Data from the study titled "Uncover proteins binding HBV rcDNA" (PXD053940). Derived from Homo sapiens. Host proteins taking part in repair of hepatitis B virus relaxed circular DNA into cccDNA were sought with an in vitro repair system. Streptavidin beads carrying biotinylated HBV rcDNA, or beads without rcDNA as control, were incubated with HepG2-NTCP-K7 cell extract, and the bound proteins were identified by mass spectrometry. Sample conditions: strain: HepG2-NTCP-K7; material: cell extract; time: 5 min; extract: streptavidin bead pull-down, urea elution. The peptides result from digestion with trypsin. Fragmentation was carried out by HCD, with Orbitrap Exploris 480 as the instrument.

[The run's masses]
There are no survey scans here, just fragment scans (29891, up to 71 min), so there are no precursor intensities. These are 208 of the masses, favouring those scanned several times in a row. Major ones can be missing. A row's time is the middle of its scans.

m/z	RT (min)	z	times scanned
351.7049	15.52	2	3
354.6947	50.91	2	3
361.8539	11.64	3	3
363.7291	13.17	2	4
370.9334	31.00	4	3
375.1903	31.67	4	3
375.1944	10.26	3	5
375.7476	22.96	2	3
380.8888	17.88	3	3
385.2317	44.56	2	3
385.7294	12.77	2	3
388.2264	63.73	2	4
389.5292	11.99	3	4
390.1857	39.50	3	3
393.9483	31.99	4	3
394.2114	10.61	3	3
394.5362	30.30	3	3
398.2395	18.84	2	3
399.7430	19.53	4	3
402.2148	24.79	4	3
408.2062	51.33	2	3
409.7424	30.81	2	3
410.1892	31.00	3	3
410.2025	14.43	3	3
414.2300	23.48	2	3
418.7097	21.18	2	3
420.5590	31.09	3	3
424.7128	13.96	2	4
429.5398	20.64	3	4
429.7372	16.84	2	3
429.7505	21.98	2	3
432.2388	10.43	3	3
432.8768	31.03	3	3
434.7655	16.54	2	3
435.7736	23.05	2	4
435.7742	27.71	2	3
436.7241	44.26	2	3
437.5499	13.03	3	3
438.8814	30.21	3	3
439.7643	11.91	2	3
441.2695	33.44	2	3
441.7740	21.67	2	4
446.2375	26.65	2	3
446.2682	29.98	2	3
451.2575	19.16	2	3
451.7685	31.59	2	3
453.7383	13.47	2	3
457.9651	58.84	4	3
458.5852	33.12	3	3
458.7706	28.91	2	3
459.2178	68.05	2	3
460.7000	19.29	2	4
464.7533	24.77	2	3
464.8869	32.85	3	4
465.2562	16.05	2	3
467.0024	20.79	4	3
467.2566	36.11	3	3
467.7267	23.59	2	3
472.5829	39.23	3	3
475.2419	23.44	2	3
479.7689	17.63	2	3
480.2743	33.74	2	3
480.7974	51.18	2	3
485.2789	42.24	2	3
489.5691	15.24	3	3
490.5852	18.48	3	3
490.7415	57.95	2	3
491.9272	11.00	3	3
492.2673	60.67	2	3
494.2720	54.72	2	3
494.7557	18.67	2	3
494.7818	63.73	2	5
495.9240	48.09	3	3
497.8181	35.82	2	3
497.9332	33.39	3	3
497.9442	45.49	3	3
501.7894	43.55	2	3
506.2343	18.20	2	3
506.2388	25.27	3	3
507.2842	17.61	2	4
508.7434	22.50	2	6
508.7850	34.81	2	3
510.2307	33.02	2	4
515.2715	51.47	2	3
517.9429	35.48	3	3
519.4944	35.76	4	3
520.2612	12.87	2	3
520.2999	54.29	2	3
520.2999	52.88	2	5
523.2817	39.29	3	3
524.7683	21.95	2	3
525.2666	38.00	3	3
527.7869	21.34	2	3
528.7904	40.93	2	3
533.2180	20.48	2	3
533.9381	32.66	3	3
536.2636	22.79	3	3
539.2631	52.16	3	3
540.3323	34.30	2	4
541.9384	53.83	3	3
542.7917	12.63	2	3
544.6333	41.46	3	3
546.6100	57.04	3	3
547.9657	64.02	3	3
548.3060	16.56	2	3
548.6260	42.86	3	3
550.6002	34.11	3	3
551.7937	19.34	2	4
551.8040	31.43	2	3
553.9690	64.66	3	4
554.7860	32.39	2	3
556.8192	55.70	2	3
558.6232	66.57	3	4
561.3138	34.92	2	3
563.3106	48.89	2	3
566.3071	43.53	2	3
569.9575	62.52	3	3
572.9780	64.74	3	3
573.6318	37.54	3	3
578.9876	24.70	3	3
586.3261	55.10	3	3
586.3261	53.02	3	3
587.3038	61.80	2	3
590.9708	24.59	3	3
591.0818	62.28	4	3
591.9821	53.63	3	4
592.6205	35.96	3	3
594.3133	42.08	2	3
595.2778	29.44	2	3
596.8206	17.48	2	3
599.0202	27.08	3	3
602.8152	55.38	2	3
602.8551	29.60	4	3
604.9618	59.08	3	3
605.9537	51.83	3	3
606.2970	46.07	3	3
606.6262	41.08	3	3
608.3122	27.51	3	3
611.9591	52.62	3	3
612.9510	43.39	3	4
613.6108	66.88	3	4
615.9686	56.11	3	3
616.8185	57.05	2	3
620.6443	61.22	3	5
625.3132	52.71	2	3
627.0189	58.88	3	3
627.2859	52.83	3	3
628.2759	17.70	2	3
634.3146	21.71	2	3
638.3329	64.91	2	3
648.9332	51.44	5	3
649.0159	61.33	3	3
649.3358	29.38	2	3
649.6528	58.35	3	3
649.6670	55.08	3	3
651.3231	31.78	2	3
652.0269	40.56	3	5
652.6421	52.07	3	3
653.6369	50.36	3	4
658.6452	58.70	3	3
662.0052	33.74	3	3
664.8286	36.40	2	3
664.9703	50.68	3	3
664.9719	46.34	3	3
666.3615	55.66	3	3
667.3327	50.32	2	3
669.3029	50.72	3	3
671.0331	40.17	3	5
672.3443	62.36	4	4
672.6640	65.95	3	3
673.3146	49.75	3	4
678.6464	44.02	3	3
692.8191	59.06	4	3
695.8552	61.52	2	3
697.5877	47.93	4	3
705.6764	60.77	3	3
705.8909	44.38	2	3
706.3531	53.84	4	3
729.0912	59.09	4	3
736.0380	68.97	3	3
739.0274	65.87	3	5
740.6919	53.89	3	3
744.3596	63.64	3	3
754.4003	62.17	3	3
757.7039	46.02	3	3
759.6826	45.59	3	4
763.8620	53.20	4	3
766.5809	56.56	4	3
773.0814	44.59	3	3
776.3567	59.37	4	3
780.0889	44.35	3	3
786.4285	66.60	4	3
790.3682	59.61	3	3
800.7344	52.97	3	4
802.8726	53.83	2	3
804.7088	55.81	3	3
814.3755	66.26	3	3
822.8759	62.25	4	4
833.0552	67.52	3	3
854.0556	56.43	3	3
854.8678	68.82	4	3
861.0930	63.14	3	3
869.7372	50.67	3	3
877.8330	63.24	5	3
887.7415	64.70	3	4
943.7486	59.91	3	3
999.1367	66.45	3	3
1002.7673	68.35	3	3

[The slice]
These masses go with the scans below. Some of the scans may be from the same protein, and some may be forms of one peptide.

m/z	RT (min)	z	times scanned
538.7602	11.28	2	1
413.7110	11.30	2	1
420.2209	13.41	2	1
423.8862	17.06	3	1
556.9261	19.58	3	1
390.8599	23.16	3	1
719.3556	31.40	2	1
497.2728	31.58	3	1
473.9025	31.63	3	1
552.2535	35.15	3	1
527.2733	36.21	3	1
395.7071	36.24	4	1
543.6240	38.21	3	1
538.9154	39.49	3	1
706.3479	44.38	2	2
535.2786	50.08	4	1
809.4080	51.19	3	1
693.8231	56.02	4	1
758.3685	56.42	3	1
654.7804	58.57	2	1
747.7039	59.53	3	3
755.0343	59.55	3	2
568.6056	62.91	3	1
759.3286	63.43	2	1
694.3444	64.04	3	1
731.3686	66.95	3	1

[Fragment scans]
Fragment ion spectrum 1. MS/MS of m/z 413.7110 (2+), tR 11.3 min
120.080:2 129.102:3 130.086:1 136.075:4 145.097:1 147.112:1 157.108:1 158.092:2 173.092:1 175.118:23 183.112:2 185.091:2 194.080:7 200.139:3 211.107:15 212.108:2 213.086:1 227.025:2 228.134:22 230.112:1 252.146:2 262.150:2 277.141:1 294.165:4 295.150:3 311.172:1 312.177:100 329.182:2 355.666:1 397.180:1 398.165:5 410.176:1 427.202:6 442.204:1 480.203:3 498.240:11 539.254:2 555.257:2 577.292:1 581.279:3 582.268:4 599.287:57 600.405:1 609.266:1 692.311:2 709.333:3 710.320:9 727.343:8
What each peak is: 145.10 = int. TA-28 | 157.11 = y1-18 | 158.09 = y1-17 | 173.09 = int. TA | 175.12 = y1 | 200.14 = a2 | 211.11 = b2-17 | 228.13 = b2 | 230.11 = int. QT | 294.17 = y2-18 | 295.15 = y2-17 | 311.17 = b3-18 | 312.18 = y2 | 329.18 = b3 | 355.67 = y6-17(2+) | 410.18 = y3-17 | 427.20 = y3 | 498.24 = y4 | 581.28 = y5-18 | 599.29 = y5 | 709.33 = y6-18 | 710.32 = y6-17 | 727.34 = y6
Suggested sequence: VQTADHR [99%]
From: Fascin (FSCN1, Q16658)

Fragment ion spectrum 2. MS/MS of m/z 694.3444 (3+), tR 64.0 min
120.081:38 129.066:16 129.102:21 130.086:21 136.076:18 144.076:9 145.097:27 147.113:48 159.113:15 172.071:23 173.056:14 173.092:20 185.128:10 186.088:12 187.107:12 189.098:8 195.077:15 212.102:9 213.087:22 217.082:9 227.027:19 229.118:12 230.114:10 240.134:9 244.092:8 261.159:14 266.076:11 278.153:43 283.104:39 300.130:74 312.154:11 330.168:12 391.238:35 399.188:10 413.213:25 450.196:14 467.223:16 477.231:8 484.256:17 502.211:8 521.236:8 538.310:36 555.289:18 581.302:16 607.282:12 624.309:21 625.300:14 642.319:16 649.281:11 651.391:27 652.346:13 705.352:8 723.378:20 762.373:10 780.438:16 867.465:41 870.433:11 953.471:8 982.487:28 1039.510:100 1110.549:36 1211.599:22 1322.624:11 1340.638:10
What each peak is: 120.08 = imm. F | 129.07 = int. AG | 129.10 = y1-18 | 130.09 = y1-17 | 144.08 = a2 | 145.10 = int. TA-28 | 147.11 = y1 | 159.11 = int. SV-28 | 172.07 = b2 | 173.06 = int. GD | 173.09 = int. TA | 185.13 = int. LA | 186.09 = int. GQ | 187.11 = int. SV | 212.10 = int. AAS-18 | 217.08 = int. SE | 229.12 = int. VE | 230.11 = int. AAS | 244.09 = int. AGD | 261.16 = int. LF | 278.15 = y2 | 283.10 = b3-17 | 300.13 = b3 | 312.15 = int. VET-18 | 330.17 = int. VET | 391.24 = y3 | 413.21 = b4 | 467.22 = b5-17 | 477.23 = int. SELF | 484.26 = b5 | 538.31 = y4 | 555.29 = b6 | 624.31 = b7-18 | 625.30 = b7-17 | 642.32 = b7 | 651.39 = y5 | 723.38 = b8-18 | 780.44 = y6 | 867.47 = y7 | 870.43 = b9 | 953.47 = b10-18 | 982.49 = y8 | 1039.51 = y9 | 1110.55 = y10 | 1211.60 = y11 | 1322.62 = y12-18 | 1340.64 = y12
Suggested sequence: NGQLAASVETAGDSELFLMK [99%]
From: Fascin (FSCN1, Q16658)

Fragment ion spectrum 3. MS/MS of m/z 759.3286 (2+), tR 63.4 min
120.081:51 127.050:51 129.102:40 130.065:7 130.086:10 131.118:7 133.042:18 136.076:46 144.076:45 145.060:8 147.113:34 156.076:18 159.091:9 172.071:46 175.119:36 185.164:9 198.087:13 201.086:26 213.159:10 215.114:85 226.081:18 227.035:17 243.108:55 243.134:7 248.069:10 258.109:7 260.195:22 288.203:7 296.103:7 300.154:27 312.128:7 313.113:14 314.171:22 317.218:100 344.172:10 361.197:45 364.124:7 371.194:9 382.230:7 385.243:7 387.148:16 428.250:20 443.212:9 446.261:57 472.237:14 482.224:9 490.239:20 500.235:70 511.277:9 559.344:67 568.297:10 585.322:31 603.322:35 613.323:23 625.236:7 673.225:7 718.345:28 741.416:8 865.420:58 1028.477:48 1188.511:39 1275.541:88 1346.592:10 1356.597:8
What each peak is: 120.08 = imm. F | 133.04 = imm. C(cam) | 136.08 = imm. Y | 144.08 = a1 | 159.09 = imm. W | 172.07 = b1 | 175.12 = y1 | 215.11 = a2 | 226.08 = b2-17 | 243.11 = b2 | 243.13 = int. IE | 248.07 = int. SC(cam) | 312.13 = b3-18 | 313.11 = b3-17 | 344.17 = y2-17 | 361.20 = y2 | 490.24 = y3 | 603.32 = y4 | 718.35 = y5 | 865.42 = y6 | 1028.48 = y7 | 1188.51 = y8 | 1275.54 = y9
Suggested sequence: (cam)-NASC(cam)YFDIEWR [85%]
From: Fascin (FSCN1, Q16658)

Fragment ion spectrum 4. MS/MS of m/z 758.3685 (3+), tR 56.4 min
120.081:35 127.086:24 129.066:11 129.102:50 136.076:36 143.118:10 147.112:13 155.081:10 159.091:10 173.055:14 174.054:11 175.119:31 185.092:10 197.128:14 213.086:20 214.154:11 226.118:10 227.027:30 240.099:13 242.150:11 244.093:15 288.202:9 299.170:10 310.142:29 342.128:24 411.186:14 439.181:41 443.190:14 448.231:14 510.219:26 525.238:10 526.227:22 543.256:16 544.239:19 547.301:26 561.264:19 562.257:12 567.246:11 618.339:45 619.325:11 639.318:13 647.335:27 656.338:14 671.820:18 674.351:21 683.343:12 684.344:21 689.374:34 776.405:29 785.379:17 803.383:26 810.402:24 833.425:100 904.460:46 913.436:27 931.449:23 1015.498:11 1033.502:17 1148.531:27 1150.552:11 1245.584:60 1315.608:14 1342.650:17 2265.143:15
What each peak is: 129.07 = int. AG | 159.09 = imm. W | 175.12 = y1 | 185.09 = int. PD-28 | 213.09 = int. PD | 214.15 = a2 | 226.12 = int. QP | 242.15 = b2 | 288.20 = y2 | 342.13 = int. PDE | 439.18 = int. PPDE | 443.19 = b3-17 | 448.23 = y3 | 510.22 = int. PPDEA | 543.26 = b4-18 | 544.24 = b4-17 | 547.30 = y4 | 561.26 = b4 | 618.34 = y5 | 656.34 = b5-18 | 671.82 = y13(2+) | 674.35 = b5 | 689.37 = y6 | 776.41 = y7 | 785.38 = b6-18 | 803.38 = b6 | 833.43 = y8 | 904.46 = y9 | 913.44 = b7-18 | 931.45 = b7 | 1015.50 = y10-18 | 1033.50 = y10 | 1148.53 = y11 | 1245.58 = y12 | 1342.65 = y13
Suggested sequence: QIW(diox)TLEQPPDEAGSAAVC(cam)LR [90%]
From: Fascin (FSCN1, Q16658)

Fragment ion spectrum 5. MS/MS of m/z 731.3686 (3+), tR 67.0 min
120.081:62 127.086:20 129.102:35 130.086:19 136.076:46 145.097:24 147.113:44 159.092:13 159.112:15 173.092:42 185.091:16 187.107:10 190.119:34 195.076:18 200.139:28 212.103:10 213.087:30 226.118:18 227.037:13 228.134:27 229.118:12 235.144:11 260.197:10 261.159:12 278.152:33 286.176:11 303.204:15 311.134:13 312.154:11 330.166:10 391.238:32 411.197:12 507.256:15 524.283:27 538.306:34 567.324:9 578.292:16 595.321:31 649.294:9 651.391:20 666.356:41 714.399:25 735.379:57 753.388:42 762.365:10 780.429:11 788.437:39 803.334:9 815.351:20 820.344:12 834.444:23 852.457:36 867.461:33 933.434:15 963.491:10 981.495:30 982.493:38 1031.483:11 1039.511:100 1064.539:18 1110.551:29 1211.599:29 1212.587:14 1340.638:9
What each peak is: 120.08 = imm. F | 129.10 = y1-18 | 130.09 = y1-17 | 145.10 = int. TA-28 | 147.11 = y1 | 159.11 = int. SV-28 | 173.09 = int. TA | 187.11 = int. SV | 226.12 = b2-17 | 229.12 = int. VE | 261.16 = int. LF | 278.15 = y2 | 312.15 = int. VET-18 | 330.17 = int. VET | 391.24 = y3 | 411.20 = b4 | 507.26 = b5-17 | 524.28 = b5 | 538.31 = y4 | 567.32 = a6 | 578.29 = b6-17 | 595.32 = b6 | 651.39 = y5 | 666.36 = b7 | 735.38 = b8-18 | 753.39 = b8 | 780.43 = y6 | 834.44 = b9-18 | 852.46 = b9 | 867.46 = y7 | 963.49 = b10-18 | 981.50 = b10 | 982.49 = y8 | 1039.51 = y9 | 1064.54 = b11-18 | 1110.55 = y10 | 1211.60 = y11 | 1340.64 = y12
Suggested sequence: KNGQ(-nh3)LAASVETAGDSELFLMK [35%] or KN(-nh3)GQLAASVETAGDSELFLMK [35%]
Same sequence; the site is what is uncertain.
From: Fascin (FSCN1, Q16658), if the peptide is right

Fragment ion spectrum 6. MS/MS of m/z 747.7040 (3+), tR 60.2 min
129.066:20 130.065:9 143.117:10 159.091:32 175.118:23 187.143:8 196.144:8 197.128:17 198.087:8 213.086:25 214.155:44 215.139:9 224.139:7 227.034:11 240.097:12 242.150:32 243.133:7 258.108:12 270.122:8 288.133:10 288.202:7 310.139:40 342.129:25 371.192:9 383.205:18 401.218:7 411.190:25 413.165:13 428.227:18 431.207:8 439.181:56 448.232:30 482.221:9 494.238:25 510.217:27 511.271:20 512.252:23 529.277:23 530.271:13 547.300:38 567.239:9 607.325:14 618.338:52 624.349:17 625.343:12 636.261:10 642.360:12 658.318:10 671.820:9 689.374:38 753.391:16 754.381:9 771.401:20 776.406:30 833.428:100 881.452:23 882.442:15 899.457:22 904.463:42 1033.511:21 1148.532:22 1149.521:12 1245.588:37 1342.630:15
Compared with scan 4, the neutral mass is about 31.99 Da lighter. Shared peaks include scan 4's y7, y8, y9, y10, y11, y12, y13 and y13(2+). Moved by the same mass: that scan's b4 to 529.28, b5 to 642.36, b6 to 771.40, b7 to 899.46.
What each peak is: 129.07 = int. AG | 159.09 = imm. W | 175.12 = y1 | 187.14 = int. TL-28 | 197.13 = int. TL-18 | 213.09 = int. PD | 214.16 = a2 | 215.14 = int. TL | 224.14 = b2-18 | 240.10 = int. EQ-18 | 242.15 = b2 | 243.13 = int. LE | 258.11 = int. EQ | 270.12 = int. WT-18 | 288.13 = int. WT | 288.20 = y2 | 310.14 = int. PPD | 342.13 = int. PDE | 371.19 = int. LEQ | 383.21 = int. IWT-18 | 401.22 = int. IWT | 413.17 = int. PDEA | 428.23 = b3 | 431.21 = y3-17 | 439.18 = int. PPDE | 448.23 = y3 | 510.22 = int. PPDEA | 512.25 = b4-17 | 529.28 = b4 | 530.27 = y4-17 | 547.30 = y4 | 567.24 = int. PPDEAG | 618.34 = y5 | 624.35 = b5-18 | 642.36 = b5 | 671.82 = y13(2+) | 689.37 = y6 | 753.39 = b6-18 | 754.38 = b6-17 | 771.40 = b6 | 776.41 = y7 | 833.43 = y8 | 881.45 = b7-18 | 899.46 = b7 | 904.46 = y9 | 1033.51 = y10 | 1148.53 = y11 | 1245.59 = y12 | 1342.63 = y13
Suggested sequence: QIWTLEQPPDEAGSAAVC(cam)LR [99%]
From: Fascin (FSCN1, Q16658)

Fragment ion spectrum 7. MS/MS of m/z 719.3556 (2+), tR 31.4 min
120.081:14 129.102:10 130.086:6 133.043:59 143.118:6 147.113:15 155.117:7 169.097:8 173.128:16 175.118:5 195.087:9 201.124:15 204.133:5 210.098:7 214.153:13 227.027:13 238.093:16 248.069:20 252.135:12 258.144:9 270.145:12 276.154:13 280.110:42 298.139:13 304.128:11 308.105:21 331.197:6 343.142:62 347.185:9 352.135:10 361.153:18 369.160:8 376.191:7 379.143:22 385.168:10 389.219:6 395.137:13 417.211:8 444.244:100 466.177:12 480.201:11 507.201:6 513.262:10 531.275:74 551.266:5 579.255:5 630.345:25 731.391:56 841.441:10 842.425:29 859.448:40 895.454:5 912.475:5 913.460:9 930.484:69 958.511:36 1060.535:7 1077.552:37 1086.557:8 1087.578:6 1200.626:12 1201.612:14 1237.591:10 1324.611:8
What each peak is: 120.08 = imm. F | 129.10 = y1-18 | 130.09 = y1-17 | 133.04 = imm. C(cam) | 147.11 = y1 | 169.10 = int. PA | 173.13 = a2 | 201.12 = b2 | 248.07 = int. SC(cam) | 258.14 = y2-18 | 276.15 = y2 | 280.11 = int. C(cam)F-28 | 298.14 = int. PAE | 308.11 = int. C(cam)F | 343.14 = b3-18 | 361.15 = b3 | 379.14 = int. C(cam)FA | 385.17 = int. SPAE | 395.14 = int. SC(cam)F | 444.24 = y4 | 466.18 = int. SC(cam)FA | 507.20 = int. C(cam)FAQ | 513.26 = y5-18 | 531.28 = y5 | 551.27 = a5 | 579.26 = b5 | 630.35 = y6 | 731.39 = y7 | 841.44 = y8-18 | 842.43 = y8-17 | 859.45 = y8 | 912.48 = y9-18 | 913.46 = y9-17 | 930.48 = y9 | 1060.54 = y10-17 | 1077.55 = y10 | 1237.59 = y11 | 1324.61 = y12
Suggested sequence: LSC(cam)FAQTVSPAEK [99%]
From: Fascin (FSCN1, Q16658)

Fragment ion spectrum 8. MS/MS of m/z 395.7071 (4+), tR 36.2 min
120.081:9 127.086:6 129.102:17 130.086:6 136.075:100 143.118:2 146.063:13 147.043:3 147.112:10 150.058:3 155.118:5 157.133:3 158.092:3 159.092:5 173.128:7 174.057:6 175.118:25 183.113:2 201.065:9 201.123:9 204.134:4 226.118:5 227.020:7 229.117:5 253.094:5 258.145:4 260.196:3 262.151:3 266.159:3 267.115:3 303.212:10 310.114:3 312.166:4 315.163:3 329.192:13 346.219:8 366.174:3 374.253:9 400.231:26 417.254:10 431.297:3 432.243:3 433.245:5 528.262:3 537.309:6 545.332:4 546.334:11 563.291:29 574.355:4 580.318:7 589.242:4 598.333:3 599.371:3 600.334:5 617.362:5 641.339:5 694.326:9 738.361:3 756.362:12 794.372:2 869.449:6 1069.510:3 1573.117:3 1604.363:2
What each peak is: 120.08 = imm. F | 136.08 = imm. Y | 158.09 = y1-17 | 175.12 = y1 | 201.12 = a2 | 229.12 = b2 | 253.09 = int. DH | 266.16 = int. HK | 312.17 = b5-18(2+) | 329.19 = y2-17 | 346.22 = y2 | 366.17 = b3 | 400.23 = y3-17 | 417.25 = y3 | 563.29 = y4-17 | 580.32 = y4 | 641.34 = b5 | 694.33 = y5-17 | 738.36 = b6-18 | 756.36 = b6 | 869.45 = b7 | 1069.51 = y8-17
Suggested sequence: LDHKFDLMYAK(carb)R [90%]
From: Tubulin alpha-1A chain (TUBA1A, Q71U36) (or a close relative)

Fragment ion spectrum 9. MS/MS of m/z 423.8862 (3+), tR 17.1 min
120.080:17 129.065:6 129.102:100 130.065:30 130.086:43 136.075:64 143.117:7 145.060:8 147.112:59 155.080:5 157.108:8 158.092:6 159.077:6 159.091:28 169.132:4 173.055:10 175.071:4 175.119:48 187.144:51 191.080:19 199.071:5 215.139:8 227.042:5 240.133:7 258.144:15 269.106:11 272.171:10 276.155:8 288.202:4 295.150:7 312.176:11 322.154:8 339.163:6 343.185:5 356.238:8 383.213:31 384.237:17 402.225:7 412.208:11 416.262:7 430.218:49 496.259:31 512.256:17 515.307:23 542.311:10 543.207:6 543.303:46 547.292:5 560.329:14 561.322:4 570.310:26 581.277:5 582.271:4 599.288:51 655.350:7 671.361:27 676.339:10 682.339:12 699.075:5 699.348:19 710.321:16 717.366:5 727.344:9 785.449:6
What each peak is: 157.11 = y1-18 | 158.09 = y1-17 | 159.09 = imm. W | 175.12 = y1 | 295.15 = y2-17 | 312.18 = y2 | 343.19 = b2 | 383.21 = y3 | 402.23 = a3 | 412.21 = b3-18 | 430.22 = b3 | 512.26 = y4 | 515.31 = a4 | 543.30 = b4 | 581.28 = y5-18 | 599.29 = y5 | 671.36 = b5 | 710.32 = y6-17 | 727.34 = y6
Suggested sequence: RWSLQSEAHR [99%]
From: Fascin (FSCN1, Q16658)

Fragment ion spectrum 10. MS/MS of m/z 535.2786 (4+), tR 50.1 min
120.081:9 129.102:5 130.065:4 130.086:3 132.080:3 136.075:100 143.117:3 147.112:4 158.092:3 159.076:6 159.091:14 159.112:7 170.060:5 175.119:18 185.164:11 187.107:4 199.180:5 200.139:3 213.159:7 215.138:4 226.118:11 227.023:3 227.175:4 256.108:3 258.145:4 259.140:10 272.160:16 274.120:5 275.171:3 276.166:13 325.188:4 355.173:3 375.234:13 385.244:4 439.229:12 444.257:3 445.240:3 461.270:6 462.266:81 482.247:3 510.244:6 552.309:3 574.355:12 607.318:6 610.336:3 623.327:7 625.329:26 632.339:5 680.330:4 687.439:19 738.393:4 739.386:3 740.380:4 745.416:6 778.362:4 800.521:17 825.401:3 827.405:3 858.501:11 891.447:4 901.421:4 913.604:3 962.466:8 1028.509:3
What each peak is: 136.08 = imm. Y | 158.09 = y1-17 | 159.09 = imm. W | 159.11 = int. SV-28 | 175.12 = y1 | 187.11 = int. SV | 226.12 = int. PQ | 256.11 = b2-18 | 259.14 = y2-17 | 274.12 = b2 | 276.17 = y2 | 325.19 = int. PQV | 355.17 = b3-18 | 375.23 = y3 | 439.23 = int. PQVN | 444.26 = y4-18 | 445.24 = y4-17 | 462.27 = y4 | 482.25 = y12(3+) | 510.24 = b4 | 552.31 = int. PQVNI | 607.32 = y5-18 | 623.33 = b5 | 625.33 = y5 | 825.40 = b7 | 962.47 = b8
Suggested sequence: WSVHIAMHPQVNIYSVTR [99%]
From: Fascin (FSCN1, Q16658)

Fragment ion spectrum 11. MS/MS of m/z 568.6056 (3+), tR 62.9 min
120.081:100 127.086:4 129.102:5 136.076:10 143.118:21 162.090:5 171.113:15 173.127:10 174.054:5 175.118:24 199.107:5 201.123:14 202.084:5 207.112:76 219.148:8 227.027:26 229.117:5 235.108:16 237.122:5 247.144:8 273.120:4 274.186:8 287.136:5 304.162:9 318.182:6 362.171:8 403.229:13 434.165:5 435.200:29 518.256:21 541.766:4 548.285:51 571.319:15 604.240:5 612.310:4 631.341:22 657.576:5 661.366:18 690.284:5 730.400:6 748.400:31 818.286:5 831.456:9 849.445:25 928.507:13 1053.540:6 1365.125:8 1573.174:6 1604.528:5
What each peak is: 120.08 = imm. F | 173.13 = int. SL-28 | 175.12 = y1 | 201.12 = int. SL | 202.08 = int. GSG | 207.11 = a2 | 235.11 = b2 | 273.12 = int. GGGT | 287.14 = y2-17 | 304.16 = y2 | 435.20 = y3 | 548.29 = y4 | 661.37 = y5 | 690.28 = b9-18 | 730.40 = y6-18 | 748.40 = y6 | 849.45 = y7 | 1053.54 = y9
Suggested sequence: SFGGGTGSGFTSLLMER [99%]
From: Tubulin alpha-1A chain (TUBA1A, Q71U36) (or a close relative)
Probably co-isolated: AVFVDLEPTVIDEVR, charge 3, m/z 567.97; its peaks: 171.11 = b2 | 274.19 = y2 | 318.18 = b3 | 403.23 = y3 | 518.26 = y4 | 631.34 = y5 | 831.46 = y7 | 928.51 = y8

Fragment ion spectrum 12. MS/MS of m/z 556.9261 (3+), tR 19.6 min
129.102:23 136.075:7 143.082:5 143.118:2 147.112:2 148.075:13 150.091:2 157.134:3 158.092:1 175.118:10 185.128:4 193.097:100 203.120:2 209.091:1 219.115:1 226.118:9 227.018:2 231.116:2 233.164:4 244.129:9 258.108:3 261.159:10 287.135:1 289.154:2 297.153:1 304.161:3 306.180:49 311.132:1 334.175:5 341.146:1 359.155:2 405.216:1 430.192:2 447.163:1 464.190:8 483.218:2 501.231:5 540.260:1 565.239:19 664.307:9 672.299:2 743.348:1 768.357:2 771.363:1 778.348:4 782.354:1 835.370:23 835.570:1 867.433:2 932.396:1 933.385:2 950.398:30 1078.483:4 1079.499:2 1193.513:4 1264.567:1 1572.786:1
What each peak is: 136.08 = imm. Y | 143.08 = int. AA | 157.13 = int. LA-28 | 158.09 = y1-17 | 175.12 = y1 | 185.13 = int. LA | 193.10 = a1 | 244.13 = int. DK | 258.11 = int. AAD | 287.14 = y2-17 | 304.16 = y2 | 306.18 = a2 | 334.18 = b2 | 359.16 = int. DKD | 405.22 = b3 | 430.19 = int. ADKD | 447.16 = y3-17 | 464.19 = y3 | 565.24 = y4 | 664.31 = y5 | 778.35 = y6 | 835.37 = y7 | 932.40 = y8-18 | 950.40 = y8 | 1078.48 = y9 | 1193.51 = y10 | 1264.57 = y11
Suggested sequence: (cam)-YLAADKDGNVTC(cam)ER [75%]
From: Fascin (FSCN1, Q16658), if the peptide is right

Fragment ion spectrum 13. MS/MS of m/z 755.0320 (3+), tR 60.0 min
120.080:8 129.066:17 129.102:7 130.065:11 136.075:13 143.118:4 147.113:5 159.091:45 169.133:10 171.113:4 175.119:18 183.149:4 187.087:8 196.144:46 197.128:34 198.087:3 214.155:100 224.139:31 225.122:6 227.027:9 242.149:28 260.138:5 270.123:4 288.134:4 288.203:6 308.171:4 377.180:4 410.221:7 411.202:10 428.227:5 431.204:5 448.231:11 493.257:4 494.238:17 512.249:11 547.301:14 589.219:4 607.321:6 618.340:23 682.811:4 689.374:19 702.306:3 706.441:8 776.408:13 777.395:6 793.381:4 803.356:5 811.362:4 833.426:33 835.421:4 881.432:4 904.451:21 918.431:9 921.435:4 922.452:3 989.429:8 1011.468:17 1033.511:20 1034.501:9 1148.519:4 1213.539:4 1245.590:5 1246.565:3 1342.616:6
Against scan 6, the neutral mass is about 21.98 Da heavier. The peaks in common include scan 6's y6, y7, y8, y9, y10, y11, y12 and y13. Shifted by that mass: scan 6's b6 to 793.38, b7 to 921.44.
What each peak is: 129.07 = int. AG | 143.12 = int. AV-28 | 159.09 = imm. W | 171.11 = int. AV | 175.12 = y1 | 214.16 = a2 | 224.14 = b2-18 | 225.12 = b2-17 | 242.15 = b2 | 260.14 = int. WT-28 | 270.12 = int. WT-18 | 288.13 = int. WT | 288.20 = y2 | 410.22 = b3-18 | 411.20 = b3-17 | 428.23 = b3 | 431.20 = y3-17 | 448.23 = y3 | 512.25 = b4-17 | 547.30 = y4 | 618.34 = y5 | 689.37 = y6 | 776.41 = y7 | 793.38 = b6 | 811.36 = y15(2+) | 833.43 = y8 | 904.45 = y9 | 918.43 = y17(2+) | 921.44 = b7 | 1011.47 = y18(2+) | 1033.51 = y10 | 1148.52 = y11 | 1213.54 = b10-17 | 1245.59 = y12 | 1342.62 = y13
Suggested sequence: QIWTLEQPPDEAGSAAVC(cam)LR, carrying a sodium ion in place of a proton (+21.982 Da) at an undetermined site [90%]
From: Fascin (FSCN1, Q16658)

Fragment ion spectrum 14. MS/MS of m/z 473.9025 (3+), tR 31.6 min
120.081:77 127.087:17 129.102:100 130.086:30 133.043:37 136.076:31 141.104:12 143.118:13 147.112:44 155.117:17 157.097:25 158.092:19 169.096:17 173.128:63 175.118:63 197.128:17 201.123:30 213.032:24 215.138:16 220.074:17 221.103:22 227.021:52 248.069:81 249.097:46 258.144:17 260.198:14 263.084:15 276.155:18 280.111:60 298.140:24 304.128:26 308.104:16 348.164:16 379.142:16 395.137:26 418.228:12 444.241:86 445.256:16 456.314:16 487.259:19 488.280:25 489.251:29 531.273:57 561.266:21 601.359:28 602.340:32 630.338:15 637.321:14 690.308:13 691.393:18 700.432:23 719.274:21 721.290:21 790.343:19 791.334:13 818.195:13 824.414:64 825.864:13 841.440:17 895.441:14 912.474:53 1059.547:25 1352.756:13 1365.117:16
Compared with scan 7, the neutral mass is about 18.01 Da lighter. The peaks in common include that scan's b2, y1, y2, y4, y5 and y6. Shifted by that mass: scan 7's y8 to 841.44, y9 to 912.47, y10 to 1059.55.
What each peak is: 120.08 = imm. F | 129.10 = y1-18 | 130.09 = y1-17 | 133.04 = imm. C(cam) | 147.11 = y1 | 173.13 = a2 | 201.12 = b2 | 258.14 = y2-18 | 276.16 = y2 | 298.14 = int. PAE | 379.14 = int. C(cam)FA | 395.14 = int. SC(cam)F | 444.24 = y4 | 531.27 = y5 | 630.34 = y6 | 790.34 = b7 | 824.41 = y8-17 | 841.44 = y8 | 895.44 = y9-17 | 912.47 = y9 | 1059.55 = y10
Suggested sequence: LSC(cam)FAQT(-h2o)VSPAEK [85%]
From: Fascin (FSCN1, Q16658)

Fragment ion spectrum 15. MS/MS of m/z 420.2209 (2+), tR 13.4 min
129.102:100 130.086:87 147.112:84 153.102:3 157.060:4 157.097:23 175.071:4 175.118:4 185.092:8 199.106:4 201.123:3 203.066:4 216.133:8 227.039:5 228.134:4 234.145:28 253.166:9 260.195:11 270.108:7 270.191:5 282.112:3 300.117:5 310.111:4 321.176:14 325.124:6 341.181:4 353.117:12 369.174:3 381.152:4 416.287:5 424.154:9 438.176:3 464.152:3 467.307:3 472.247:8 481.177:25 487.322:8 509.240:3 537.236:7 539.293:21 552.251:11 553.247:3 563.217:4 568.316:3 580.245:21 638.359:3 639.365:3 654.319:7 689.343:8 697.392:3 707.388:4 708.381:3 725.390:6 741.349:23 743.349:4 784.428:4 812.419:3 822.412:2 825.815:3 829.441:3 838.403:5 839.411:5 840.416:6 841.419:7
What each peak is: 129.10 = y1-18 | 130.09 = y1-17 | 147.11 = y1 | 228.13 = int. AGV | 260.20 = y2 | 325.12 = a3 | 353.12 = b3 | 381.15 = int. DHAG | 416.29 = y4 | 424.15 = b4 | 481.18 = b5 | 487.32 = y5 | 552.25 = a6 | 580.25 = b6
Suggested sequence: (carb)-GDHAGVLK [85%]
From: Fascin (FSCN1, Q16658)

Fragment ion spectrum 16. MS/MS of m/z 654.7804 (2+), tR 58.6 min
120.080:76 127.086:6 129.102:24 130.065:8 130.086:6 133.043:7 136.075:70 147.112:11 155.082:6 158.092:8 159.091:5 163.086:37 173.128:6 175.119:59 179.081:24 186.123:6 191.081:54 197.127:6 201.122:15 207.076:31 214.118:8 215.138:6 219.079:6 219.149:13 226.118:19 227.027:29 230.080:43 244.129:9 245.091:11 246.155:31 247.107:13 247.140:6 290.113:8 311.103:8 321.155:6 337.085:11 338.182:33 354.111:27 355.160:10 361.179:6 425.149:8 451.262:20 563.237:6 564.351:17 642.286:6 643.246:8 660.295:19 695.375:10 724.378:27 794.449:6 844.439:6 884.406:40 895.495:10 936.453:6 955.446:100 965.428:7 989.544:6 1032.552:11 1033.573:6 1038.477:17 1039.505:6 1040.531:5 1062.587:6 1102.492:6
What each peak is: 133.04 = imm. C(cam) | 136.08 = imm. Y | 158.09 = y1-17 | 175.12 = y1 | 179.08 = a1 | 207.08 = b1 | 219.08 = int. M(ox)A | 290.11 = b2-64 | 321.16 = y2-17 | 338.18 = y2 | 354.11 = b2 | 425.15 = b3 | 451.26 = y3 | 564.35 = y4 | 724.38 = y5 | 884.41 = y6 | 955.45 = y7 | 1038.48 = y8-64 | 1102.49 = y8
Suggested sequence: (carb)-YM(ox)AC(cam)C(cam)LLYR [85%]
From: Tubulin alpha-1A chain (TUBA1A, Q71U36) (or a close relative)

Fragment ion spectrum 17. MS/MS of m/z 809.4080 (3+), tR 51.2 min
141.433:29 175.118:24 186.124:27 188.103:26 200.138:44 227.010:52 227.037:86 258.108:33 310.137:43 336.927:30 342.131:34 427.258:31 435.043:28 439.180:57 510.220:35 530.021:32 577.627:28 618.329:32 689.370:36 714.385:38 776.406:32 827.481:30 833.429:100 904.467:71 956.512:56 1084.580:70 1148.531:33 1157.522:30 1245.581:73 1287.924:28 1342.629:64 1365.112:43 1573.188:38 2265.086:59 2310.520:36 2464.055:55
Compared with scan 6, the neutral mass is about 185.11 Da heavier. The peaks in common include that scan's y5, y6, y7, y8, y9, y11, y12 and y13. Shifted by that mass: scan 6's b2 to 427.26 (b3 here), b4 to 714.39 (b5 here), b5 to 827.48 (b6 here), b6 to 956.51 (b7 here), b7 to 1084.58 (b8 here).
What each peak is: 175.12 = y1 | 186.12 = b1 | 258.11 = int. EQ | 310.14 = int. PPD | 427.26 = b3 | 439.18 = int. PPDE | 510.22 = int. PPDEA | 618.33 = y5 | 689.37 = y6 | 714.39 = b5 | 776.41 = y7 | 827.48 = b6 | 833.43 = y8 | 904.47 = y9 | 956.51 = b7 | 1084.58 = b8 | 1148.53 = y11 | 1245.58 = y12 | 1342.63 = y13
Suggested sequence: (cam)-KQIWTLEQPPDEAGSAAVC(cam)LR [85%] or K(cam)QIWTLEQPPDEAGSAAVC(cam)LR [5%]
Same sequence; the site is what is uncertain.
From: Fascin (FSCN1, Q16658)

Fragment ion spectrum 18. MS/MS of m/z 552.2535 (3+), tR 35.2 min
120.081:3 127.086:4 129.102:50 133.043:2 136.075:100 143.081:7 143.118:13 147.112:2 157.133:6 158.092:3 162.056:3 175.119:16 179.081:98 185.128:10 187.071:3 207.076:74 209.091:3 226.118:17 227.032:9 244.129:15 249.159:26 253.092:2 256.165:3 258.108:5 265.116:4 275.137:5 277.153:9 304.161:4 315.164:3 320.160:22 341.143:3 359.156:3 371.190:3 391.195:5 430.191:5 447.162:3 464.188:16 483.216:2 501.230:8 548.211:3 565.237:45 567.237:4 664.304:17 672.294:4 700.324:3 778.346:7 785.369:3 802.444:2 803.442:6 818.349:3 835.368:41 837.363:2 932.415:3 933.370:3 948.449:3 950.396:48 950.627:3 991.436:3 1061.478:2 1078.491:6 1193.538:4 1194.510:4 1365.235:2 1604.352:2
What each peak is: 133.04 = imm. C(cam) | 136.08 = imm. Y | 143.08 = int. AA | 157.13 = int. LA-28 | 158.09 = y1-17 | 175.12 = y1 | 179.08 = a1 | 185.13 = int. LA | 187.07 = int. AD | 207.08 = b1 | 244.13 = int. DK | 256.17 = int. LAA | 258.11 = int. AAD | 304.16 = y2 | 315.16 = int. ADK | 320.16 = b2 | 359.16 = int. DKD | 371.19 = int. LAAD | 391.20 = b3 | 430.19 = int. ADKD | 447.16 = y3-17 | 464.19 = y3 | 548.21 = y4-17 | 565.24 = y4 | 664.30 = y5 | 778.35 = y6 | 818.35 = y7-17 | 835.37 = y7 | 933.37 = y8-17 | 950.40 = y8 | 991.44 = b9 | 1061.48 = y9-17 | 1078.49 = y9
Suggested sequence: (carb)-YLAADKDGNVTC(cam)ER [90%]
From: Fascin (FSCN1, Q16658)

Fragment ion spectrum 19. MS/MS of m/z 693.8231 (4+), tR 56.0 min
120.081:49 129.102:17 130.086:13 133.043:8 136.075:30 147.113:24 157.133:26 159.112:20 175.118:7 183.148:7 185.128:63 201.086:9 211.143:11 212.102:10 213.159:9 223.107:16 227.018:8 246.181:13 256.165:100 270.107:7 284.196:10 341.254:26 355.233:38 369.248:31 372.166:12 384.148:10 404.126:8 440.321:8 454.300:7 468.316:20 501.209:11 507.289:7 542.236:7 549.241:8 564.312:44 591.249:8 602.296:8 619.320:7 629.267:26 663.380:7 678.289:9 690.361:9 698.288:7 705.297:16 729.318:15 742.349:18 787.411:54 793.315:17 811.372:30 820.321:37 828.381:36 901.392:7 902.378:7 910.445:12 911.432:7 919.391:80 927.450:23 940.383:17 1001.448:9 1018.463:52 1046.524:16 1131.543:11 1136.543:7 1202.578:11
What each peak is: 120.08 = imm. F | 129.10 = y1-18 | 130.09 = y1-17 | 133.04 = imm. C(cam) | 136.08 = imm. Y | 147.11 = y1 | 246.18 = y2 | 372.17 = b3 | 501.21 = b4 | 542.24 = int. PANQM | 602.30 = y5-17 | 619.32 = y5 | 629.27 = b5 | 690.36 = y6 | 742.35 = b6 | 787.41 = y7 | 811.37 = b7-18 | 910.45 = b8-18 | 911.43 = b8-17 | 1136.54 = y20(2+)
Suggested sequence: AYHEQLSVAEITNAC(cam)FEPANQMVK with a sodium ion in place of a proton (+21.982 Da); the site is not settled [40%]
From: Tubulin alpha-1A chain (TUBA1A, Q71U36) (or a close relative), if the peptide is right

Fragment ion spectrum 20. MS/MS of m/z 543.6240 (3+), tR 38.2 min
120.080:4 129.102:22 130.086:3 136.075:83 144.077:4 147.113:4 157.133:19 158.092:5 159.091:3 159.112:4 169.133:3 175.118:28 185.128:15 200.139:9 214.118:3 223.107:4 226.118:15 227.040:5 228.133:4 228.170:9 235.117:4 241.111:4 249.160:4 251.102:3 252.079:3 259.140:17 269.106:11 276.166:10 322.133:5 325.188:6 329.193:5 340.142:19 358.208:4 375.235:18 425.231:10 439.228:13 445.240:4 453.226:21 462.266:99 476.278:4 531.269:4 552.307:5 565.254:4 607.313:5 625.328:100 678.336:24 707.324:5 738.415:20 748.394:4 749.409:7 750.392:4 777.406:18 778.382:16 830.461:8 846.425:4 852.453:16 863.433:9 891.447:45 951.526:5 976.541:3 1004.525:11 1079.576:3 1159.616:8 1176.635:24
Compared with scan 10, this peptide measures about 509.24 Da lighter. The peaks in common include that scan's y1, y2, y3, y4 and y5. Shifted by that mass: that scan's b8 to 453.23 (b4 here).
What each peak is: 136.08 = imm. Y | 157.13 = a2 | 158.09 = y1-17 | 175.12 = y1 | 185.13 = b2 | 200.14 = int. QV-28 | 214.12 = int. VN | 223.11 = int. YS-28 | 226.12 = int. PQ | 228.13 = int. QV | 235.12 = int. HP | 241.11 = int. MH-28 | 251.10 = int. YS | 259.14 = y2-17 | 269.11 = int. MH | 276.17 = y2 | 325.19 = int. PQV | 340.14 = int. AMH | 358.21 = y3-17 | 375.24 = y3 | 425.23 = a4 | 439.23 = int. PQVN | 445.24 = y4-17 | 453.23 = b4 | 462.27 = y4 | 607.31 = y5-18 | 625.33 = y5 | 678.34 = b6 | 738.42 = y6 | 749.41 = a7 | 777.41 = b7 | 852.45 = y7 | 891.45 = b8 | 951.53 = y8 | 976.54 = a9 | 1004.53 = b9 | 1079.58 = y9 | 1159.62 = y10-17 | 1176.64 = y10
Suggested sequence: IAMHPQVNIYSVTR [99%]
From: Fascin (FSCN1, Q16658)

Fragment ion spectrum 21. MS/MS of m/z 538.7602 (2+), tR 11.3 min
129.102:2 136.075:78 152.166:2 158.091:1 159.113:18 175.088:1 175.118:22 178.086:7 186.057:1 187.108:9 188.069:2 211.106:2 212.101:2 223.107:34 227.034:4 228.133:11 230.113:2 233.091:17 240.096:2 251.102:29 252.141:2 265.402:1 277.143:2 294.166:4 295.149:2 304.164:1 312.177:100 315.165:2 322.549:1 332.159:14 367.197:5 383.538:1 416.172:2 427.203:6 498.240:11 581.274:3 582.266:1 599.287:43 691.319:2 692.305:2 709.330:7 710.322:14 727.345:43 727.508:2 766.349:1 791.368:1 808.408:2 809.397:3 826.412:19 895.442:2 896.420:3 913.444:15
Relative to scan 1, the neutral mass is about 250.10 Da heavier. Recurring here: scan 1's y1, y2, y3, y4, y5 and y6.
What each peak is: 136.08 = imm. Y | 158.09 = y1-17 | 159.11 = int. SV-28 | 175.12 = y1 | 187.11 = int. SV | 212.10 = int. QT-18 | 223.11 = a2 | 228.13 = int. VQ | 230.11 = int. QT | 233.09 = b2-18 | 251.10 = b2 | 294.17 = y2-18 | 295.15 = y2-17 | 312.18 = y2 | 315.17 = int. SVQ | 332.16 = b3-18 | 427.20 = y3 | 498.24 = y4 | 581.27 = y5-18 | 582.27 = y5-17 | 599.29 = y5 | 709.33 = y6-18 | 710.32 = y6-17 | 727.35 = y6 | 808.41 = y7-18 | 826.41 = y7 | 895.44 = y8-18 | 896.42 = y8-17 | 913.44 = y8
Suggested sequence: YSVQTADHR [99%]
From: Fascin (FSCN1, Q16658)

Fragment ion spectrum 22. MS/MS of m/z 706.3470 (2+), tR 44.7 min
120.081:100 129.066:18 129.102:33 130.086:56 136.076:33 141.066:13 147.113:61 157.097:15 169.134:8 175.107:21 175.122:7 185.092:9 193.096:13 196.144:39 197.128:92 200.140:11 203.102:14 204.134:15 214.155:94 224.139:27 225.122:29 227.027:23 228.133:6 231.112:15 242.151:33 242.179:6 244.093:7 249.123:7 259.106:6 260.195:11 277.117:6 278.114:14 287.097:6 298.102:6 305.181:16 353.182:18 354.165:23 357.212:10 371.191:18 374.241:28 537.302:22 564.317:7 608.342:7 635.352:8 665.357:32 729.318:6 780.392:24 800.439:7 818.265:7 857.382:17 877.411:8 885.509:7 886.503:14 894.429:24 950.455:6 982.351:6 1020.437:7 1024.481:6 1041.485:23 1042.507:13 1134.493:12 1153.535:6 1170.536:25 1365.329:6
What each peak is: 120.08 = imm. F | 129.07 = int. GA | 129.10 = y1-18 | 130.09 = y1-17 | 136.08 = imm. Y | 147.11 = y1 | 200.14 = int. NI-28 | 214.16 = a2 | 224.14 = b2-18 | 225.12 = b2-17 | 228.13 = int. NI | 242.15 = b2 | 244.09 = int. DGA | 249.12 = int. EF-28 | 259.11 = int. EF-18 | 260.20 = y2 | 277.12 = int. EF | 278.11 = int. YN | 287.10 = int. NDG | 353.18 = b3-18 | 354.17 = b3-17 | 357.21 = y3-17 | 371.19 = b3 | 374.24 = y3 | 537.30 = y4 | 608.34 = y5 | 665.36 = y6 | 729.32 = b6-18 | 780.39 = y7 | 857.38 = b8-18 | 877.41 = y8-17 | 894.43 = y8 | 1020.44 = b9-18 | 1024.48 = y9-17 | 1041.49 = y9 | 1134.49 = b10-18 | 1153.54 = y10-17 | 1170.54 = y10
Suggested sequence: QLEFNDGAYNIK [99%]
From: Fascin (FSCN1, Q16658)

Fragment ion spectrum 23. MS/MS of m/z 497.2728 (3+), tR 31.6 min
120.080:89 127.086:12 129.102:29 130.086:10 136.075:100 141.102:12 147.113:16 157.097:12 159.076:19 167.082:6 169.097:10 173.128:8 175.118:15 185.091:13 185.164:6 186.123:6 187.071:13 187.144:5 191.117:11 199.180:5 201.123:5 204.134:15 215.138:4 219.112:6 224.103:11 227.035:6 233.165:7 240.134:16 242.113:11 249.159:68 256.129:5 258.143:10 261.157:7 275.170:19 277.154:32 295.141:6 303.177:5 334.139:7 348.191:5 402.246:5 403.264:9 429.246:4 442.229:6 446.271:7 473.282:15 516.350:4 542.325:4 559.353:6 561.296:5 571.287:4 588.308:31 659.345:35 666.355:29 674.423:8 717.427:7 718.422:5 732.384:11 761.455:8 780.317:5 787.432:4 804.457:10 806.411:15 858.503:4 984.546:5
What each peak is: 129.10 = y1-18 | 130.09 = y1-17 | 136.08 = imm. Y | 147.11 = y1 | 186.12 = y2-18 | 204.13 = y2 | 224.10 = int. PSG-18 | 242.11 = int. PSG | 249.16 = a2 | 256.13 = int. APS | 258.14 = y3-17 | 275.17 = y3 | 277.15 = b2 | 348.19 = b3 | 429.25 = y4-17 | 446.27 = y4 | 542.33 = y5-17 | 559.35 = y5 | 571.29 = b6-18 | 717.43 = y7 | 787.43 = y8-17 | 804.46 = y8
Suggested sequence: YLAPSGPSGTLK(carb)AGK [90%]
From: Fascin (FSCN1, Q16658)

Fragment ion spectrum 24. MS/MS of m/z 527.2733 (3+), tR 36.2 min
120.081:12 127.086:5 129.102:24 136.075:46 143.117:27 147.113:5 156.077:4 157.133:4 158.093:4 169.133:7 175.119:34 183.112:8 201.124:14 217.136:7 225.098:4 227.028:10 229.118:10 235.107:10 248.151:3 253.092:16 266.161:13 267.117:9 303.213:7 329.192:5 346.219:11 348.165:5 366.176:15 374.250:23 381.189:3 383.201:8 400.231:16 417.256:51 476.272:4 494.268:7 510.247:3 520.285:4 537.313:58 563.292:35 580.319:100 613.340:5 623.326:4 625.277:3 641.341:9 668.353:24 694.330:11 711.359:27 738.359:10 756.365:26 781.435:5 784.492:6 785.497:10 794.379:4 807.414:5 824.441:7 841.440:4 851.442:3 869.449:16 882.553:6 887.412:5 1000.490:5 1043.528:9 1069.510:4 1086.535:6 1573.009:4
Same neutral mass as scan 8, at another charge and at about the same time. The peaks in common include scan 8's b3, b5, b6, b7, y1, y2, y3 and y4.
What each peak is: 120.08 = imm. F | 136.08 = imm. Y | 158.09 = y1-17 | 175.12 = y1 | 201.12 = a2 | 225.10 = int. DH-28 | 229.12 = b2 | 235.11 = int. YA | 253.09 = int. DH | 266.16 = int. HK | 329.19 = y2-17 | 346.22 = y2 | 348.17 = b3-18 | 366.18 = b3 | 381.19 = int. DHK | 400.23 = y3-17 | 417.26 = y3 | 494.27 = b4 | 563.29 = y4-17 | 580.32 = y4 | 613.34 = a5 | 623.33 = b5-18 | 641.34 = b5 | 694.33 = y5-17 | 711.36 = y5 | 738.36 = b6-18 | 756.37 = b6 | 807.41 = y6-17 | 824.44 = y6 | 851.44 = b7-18 | 869.45 = b7 | 1000.49 = b8 | 1069.51 = y8-17 | 1086.54 = y8
Suggested sequence: LDHKFDLMYAK(carb)R [90%]
From: Tubulin alpha-1A chain (TUBA1A, Q71U36) (or a close relative)

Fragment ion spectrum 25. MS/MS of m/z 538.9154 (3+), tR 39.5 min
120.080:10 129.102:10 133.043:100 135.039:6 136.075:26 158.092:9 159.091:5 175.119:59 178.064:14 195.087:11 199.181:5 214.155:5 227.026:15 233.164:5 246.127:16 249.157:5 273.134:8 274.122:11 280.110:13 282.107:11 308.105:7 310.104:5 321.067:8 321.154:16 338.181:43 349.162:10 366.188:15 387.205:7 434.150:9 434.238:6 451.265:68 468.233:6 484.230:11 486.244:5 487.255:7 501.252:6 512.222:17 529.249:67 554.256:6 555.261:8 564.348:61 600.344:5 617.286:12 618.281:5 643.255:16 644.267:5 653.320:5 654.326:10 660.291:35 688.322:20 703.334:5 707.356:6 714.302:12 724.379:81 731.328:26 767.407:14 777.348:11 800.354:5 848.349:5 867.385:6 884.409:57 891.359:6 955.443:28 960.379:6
Compared with scan 16, the neutral mass is about 306.18 Da heavier. The peaks in common include scan 16's y1, y2, y3, y4, y5, y6 and y7. Shifted by that mass: scan 16's b2 to 660.29 (b5 here), b3 to 731.33 (b6 here).
What each peak is: 133.04 = imm. C(cam) | 136.08 = imm. Y | 158.09 = y1-17 | 175.12 = y1 | 195.09 = b2 | 246.13 = int. C(cam)L-28 | 274.12 = int. C(cam)L | 321.07 = int. C(cam)C(cam) | 321.15 = y2-17 | 338.18 = y2 | 349.16 = b3-17 | 366.19 = b3 | 387.21 = int. C(cam)LL | 434.15 = int. C(cam)C(cam)L | 434.24 = y3-17 | 451.27 = y3 | 501.25 = a4 | 512.22 = b4-17 | 529.25 = b4 | 564.35 = y4 | 660.29 = b5 | 703.33 = a6 | 707.36 = y5-17 | 714.30 = b6-17 | 724.38 = y5 | 731.33 = b6 | 867.39 = y6-17 | 884.41 = y6 | 891.36 = b7 | 955.44 = y7
Suggested sequence: HGK(carb)YMAC(cam)C(cam)LLYR [90%]
From: Tubulin alpha-1A chain (TUBA1A, Q71U36) (or a close relative)

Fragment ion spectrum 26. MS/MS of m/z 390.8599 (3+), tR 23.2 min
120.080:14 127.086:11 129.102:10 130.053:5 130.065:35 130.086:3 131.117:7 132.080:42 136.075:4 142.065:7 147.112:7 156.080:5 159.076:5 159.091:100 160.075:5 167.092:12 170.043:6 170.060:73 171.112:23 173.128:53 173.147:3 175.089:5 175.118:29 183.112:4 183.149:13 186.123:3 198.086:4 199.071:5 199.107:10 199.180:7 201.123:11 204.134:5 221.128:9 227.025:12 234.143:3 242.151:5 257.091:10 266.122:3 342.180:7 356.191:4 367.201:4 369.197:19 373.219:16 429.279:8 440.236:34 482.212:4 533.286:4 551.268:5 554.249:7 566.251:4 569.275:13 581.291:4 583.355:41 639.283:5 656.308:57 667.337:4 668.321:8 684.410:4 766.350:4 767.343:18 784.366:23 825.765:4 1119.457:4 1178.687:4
What each peak is: 159.09 = imm. W | 175.12 = y1 | 369.20 = y2 | 440.24 = y3 | 551.27 = y4-18 | 569.28 = y4 | 639.28 = y5-17 | 656.31 = y5 | 766.35 = y6-18 | 767.34 = y6-17 | 784.37 = y6
Suggested sequence: WSLQSEAH(cam)R [75%]
From: Fascin (FSCN1, Q16658), if the peptide is right

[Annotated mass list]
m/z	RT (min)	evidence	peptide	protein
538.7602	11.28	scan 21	YSVQTADHR	FSCN1
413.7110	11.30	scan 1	VQTADHR	FSCN1
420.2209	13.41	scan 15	(carb)-GDHAGVLK	FSCN1
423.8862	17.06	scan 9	RWSLQSEAHR	FSCN1
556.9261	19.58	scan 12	(cam)-YLAADKDGNVTC(cam)ER (uncertain)	FSCN1, if the peptide is right
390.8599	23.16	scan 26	WSLQSEAH(cam)R (uncertain)	FSCN1, if the peptide is right
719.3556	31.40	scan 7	LSC(cam)FAQTVSPAEK	FSCN1
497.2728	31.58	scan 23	YLAPSGPSGTLK(carb)AGK	FSCN1
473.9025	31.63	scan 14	LSC(cam)FAQT(-h2o)VSPAEK	FSCN1
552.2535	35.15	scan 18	(carb)-YLAADKDGNVTC(cam)ER	FSCN1
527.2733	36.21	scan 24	LDHKFDLMYAK(carb)R	TUBA1A (or a close relative)
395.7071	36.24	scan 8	LDHKFDLMYAK(carb)R	TUBA1A (or a close relative)
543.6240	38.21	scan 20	IAMHPQVNIYSVTR	FSCN1
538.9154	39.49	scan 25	HGK(carb)YMAC(cam)C(cam)LLYR	TUBA1A (or a close relative)
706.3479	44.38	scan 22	QLEFNDGAYNIK	FSCN1
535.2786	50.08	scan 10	WSVHIAMHPQVNIYSVTR	FSCN1
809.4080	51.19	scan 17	(cam)-KQIWTLEQPPDEAGSAAVC(cam)LR (site uncertain)	FSCN1
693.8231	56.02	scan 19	AYHEQLSVAEITNAC(cam)FEPANQMVK, carrying a sodium ion in place of a proton (+21.982 Da) at an undetermined site (only a guess)	TUBA1A (or a close relative), if the peptide is right
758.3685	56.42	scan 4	QIW(diox)TLEQPPDEAGSAAVC(cam)LR	FSCN1
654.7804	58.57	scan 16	(carb)-YM(ox)AC(cam)C(cam)LLYR	TUBA1A (or a close relative)
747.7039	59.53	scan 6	QIWTLEQPPDEAGSAAVC(cam)LR	FSCN1
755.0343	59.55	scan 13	QIWTLEQPPDEAGSAAVC(cam)LR + a sodium ion in place of a proton (+21.982 Da) (site open)	FSCN1
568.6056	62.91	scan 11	SFGGGTGSGFTSLLMER	TUBA1A (or a close relative)
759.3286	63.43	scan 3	(cam)-NASC(cam)YFDIEWR	FSCN1
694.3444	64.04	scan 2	NGQLAASVETAGDSELFLMK	FSCN1
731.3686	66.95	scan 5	KNGQ(-nh3)LAASVETAGDSELFLMK (only a guess)	FSCN1, if the peptide is right

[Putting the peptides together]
- Scans 1, 2, 3, 4, 6, 7, 9, 10, 13, 14, 15, 17, 18, 20, 21, 22 and 23: 14 peptides of Fascin (FSCN1, Q16658). These scans cover residues 43-63, 69-82, 100-109, 119-149, 186-194, 230-244, 331-341, 360-379, 415-426 and 472-479 of its 493 residues. Scans 5, 12 and 26 may belong here too.
- Scans 8, 11, 16, 24 and 25: 4 peptides of Tubulin alpha-1A chain (TUBA1A, Q71U36). These scans cover residues 140-156, 309-320 and 391-402 of its 451 residues. Each could also come from a close relative. Scan 19 may belong here too.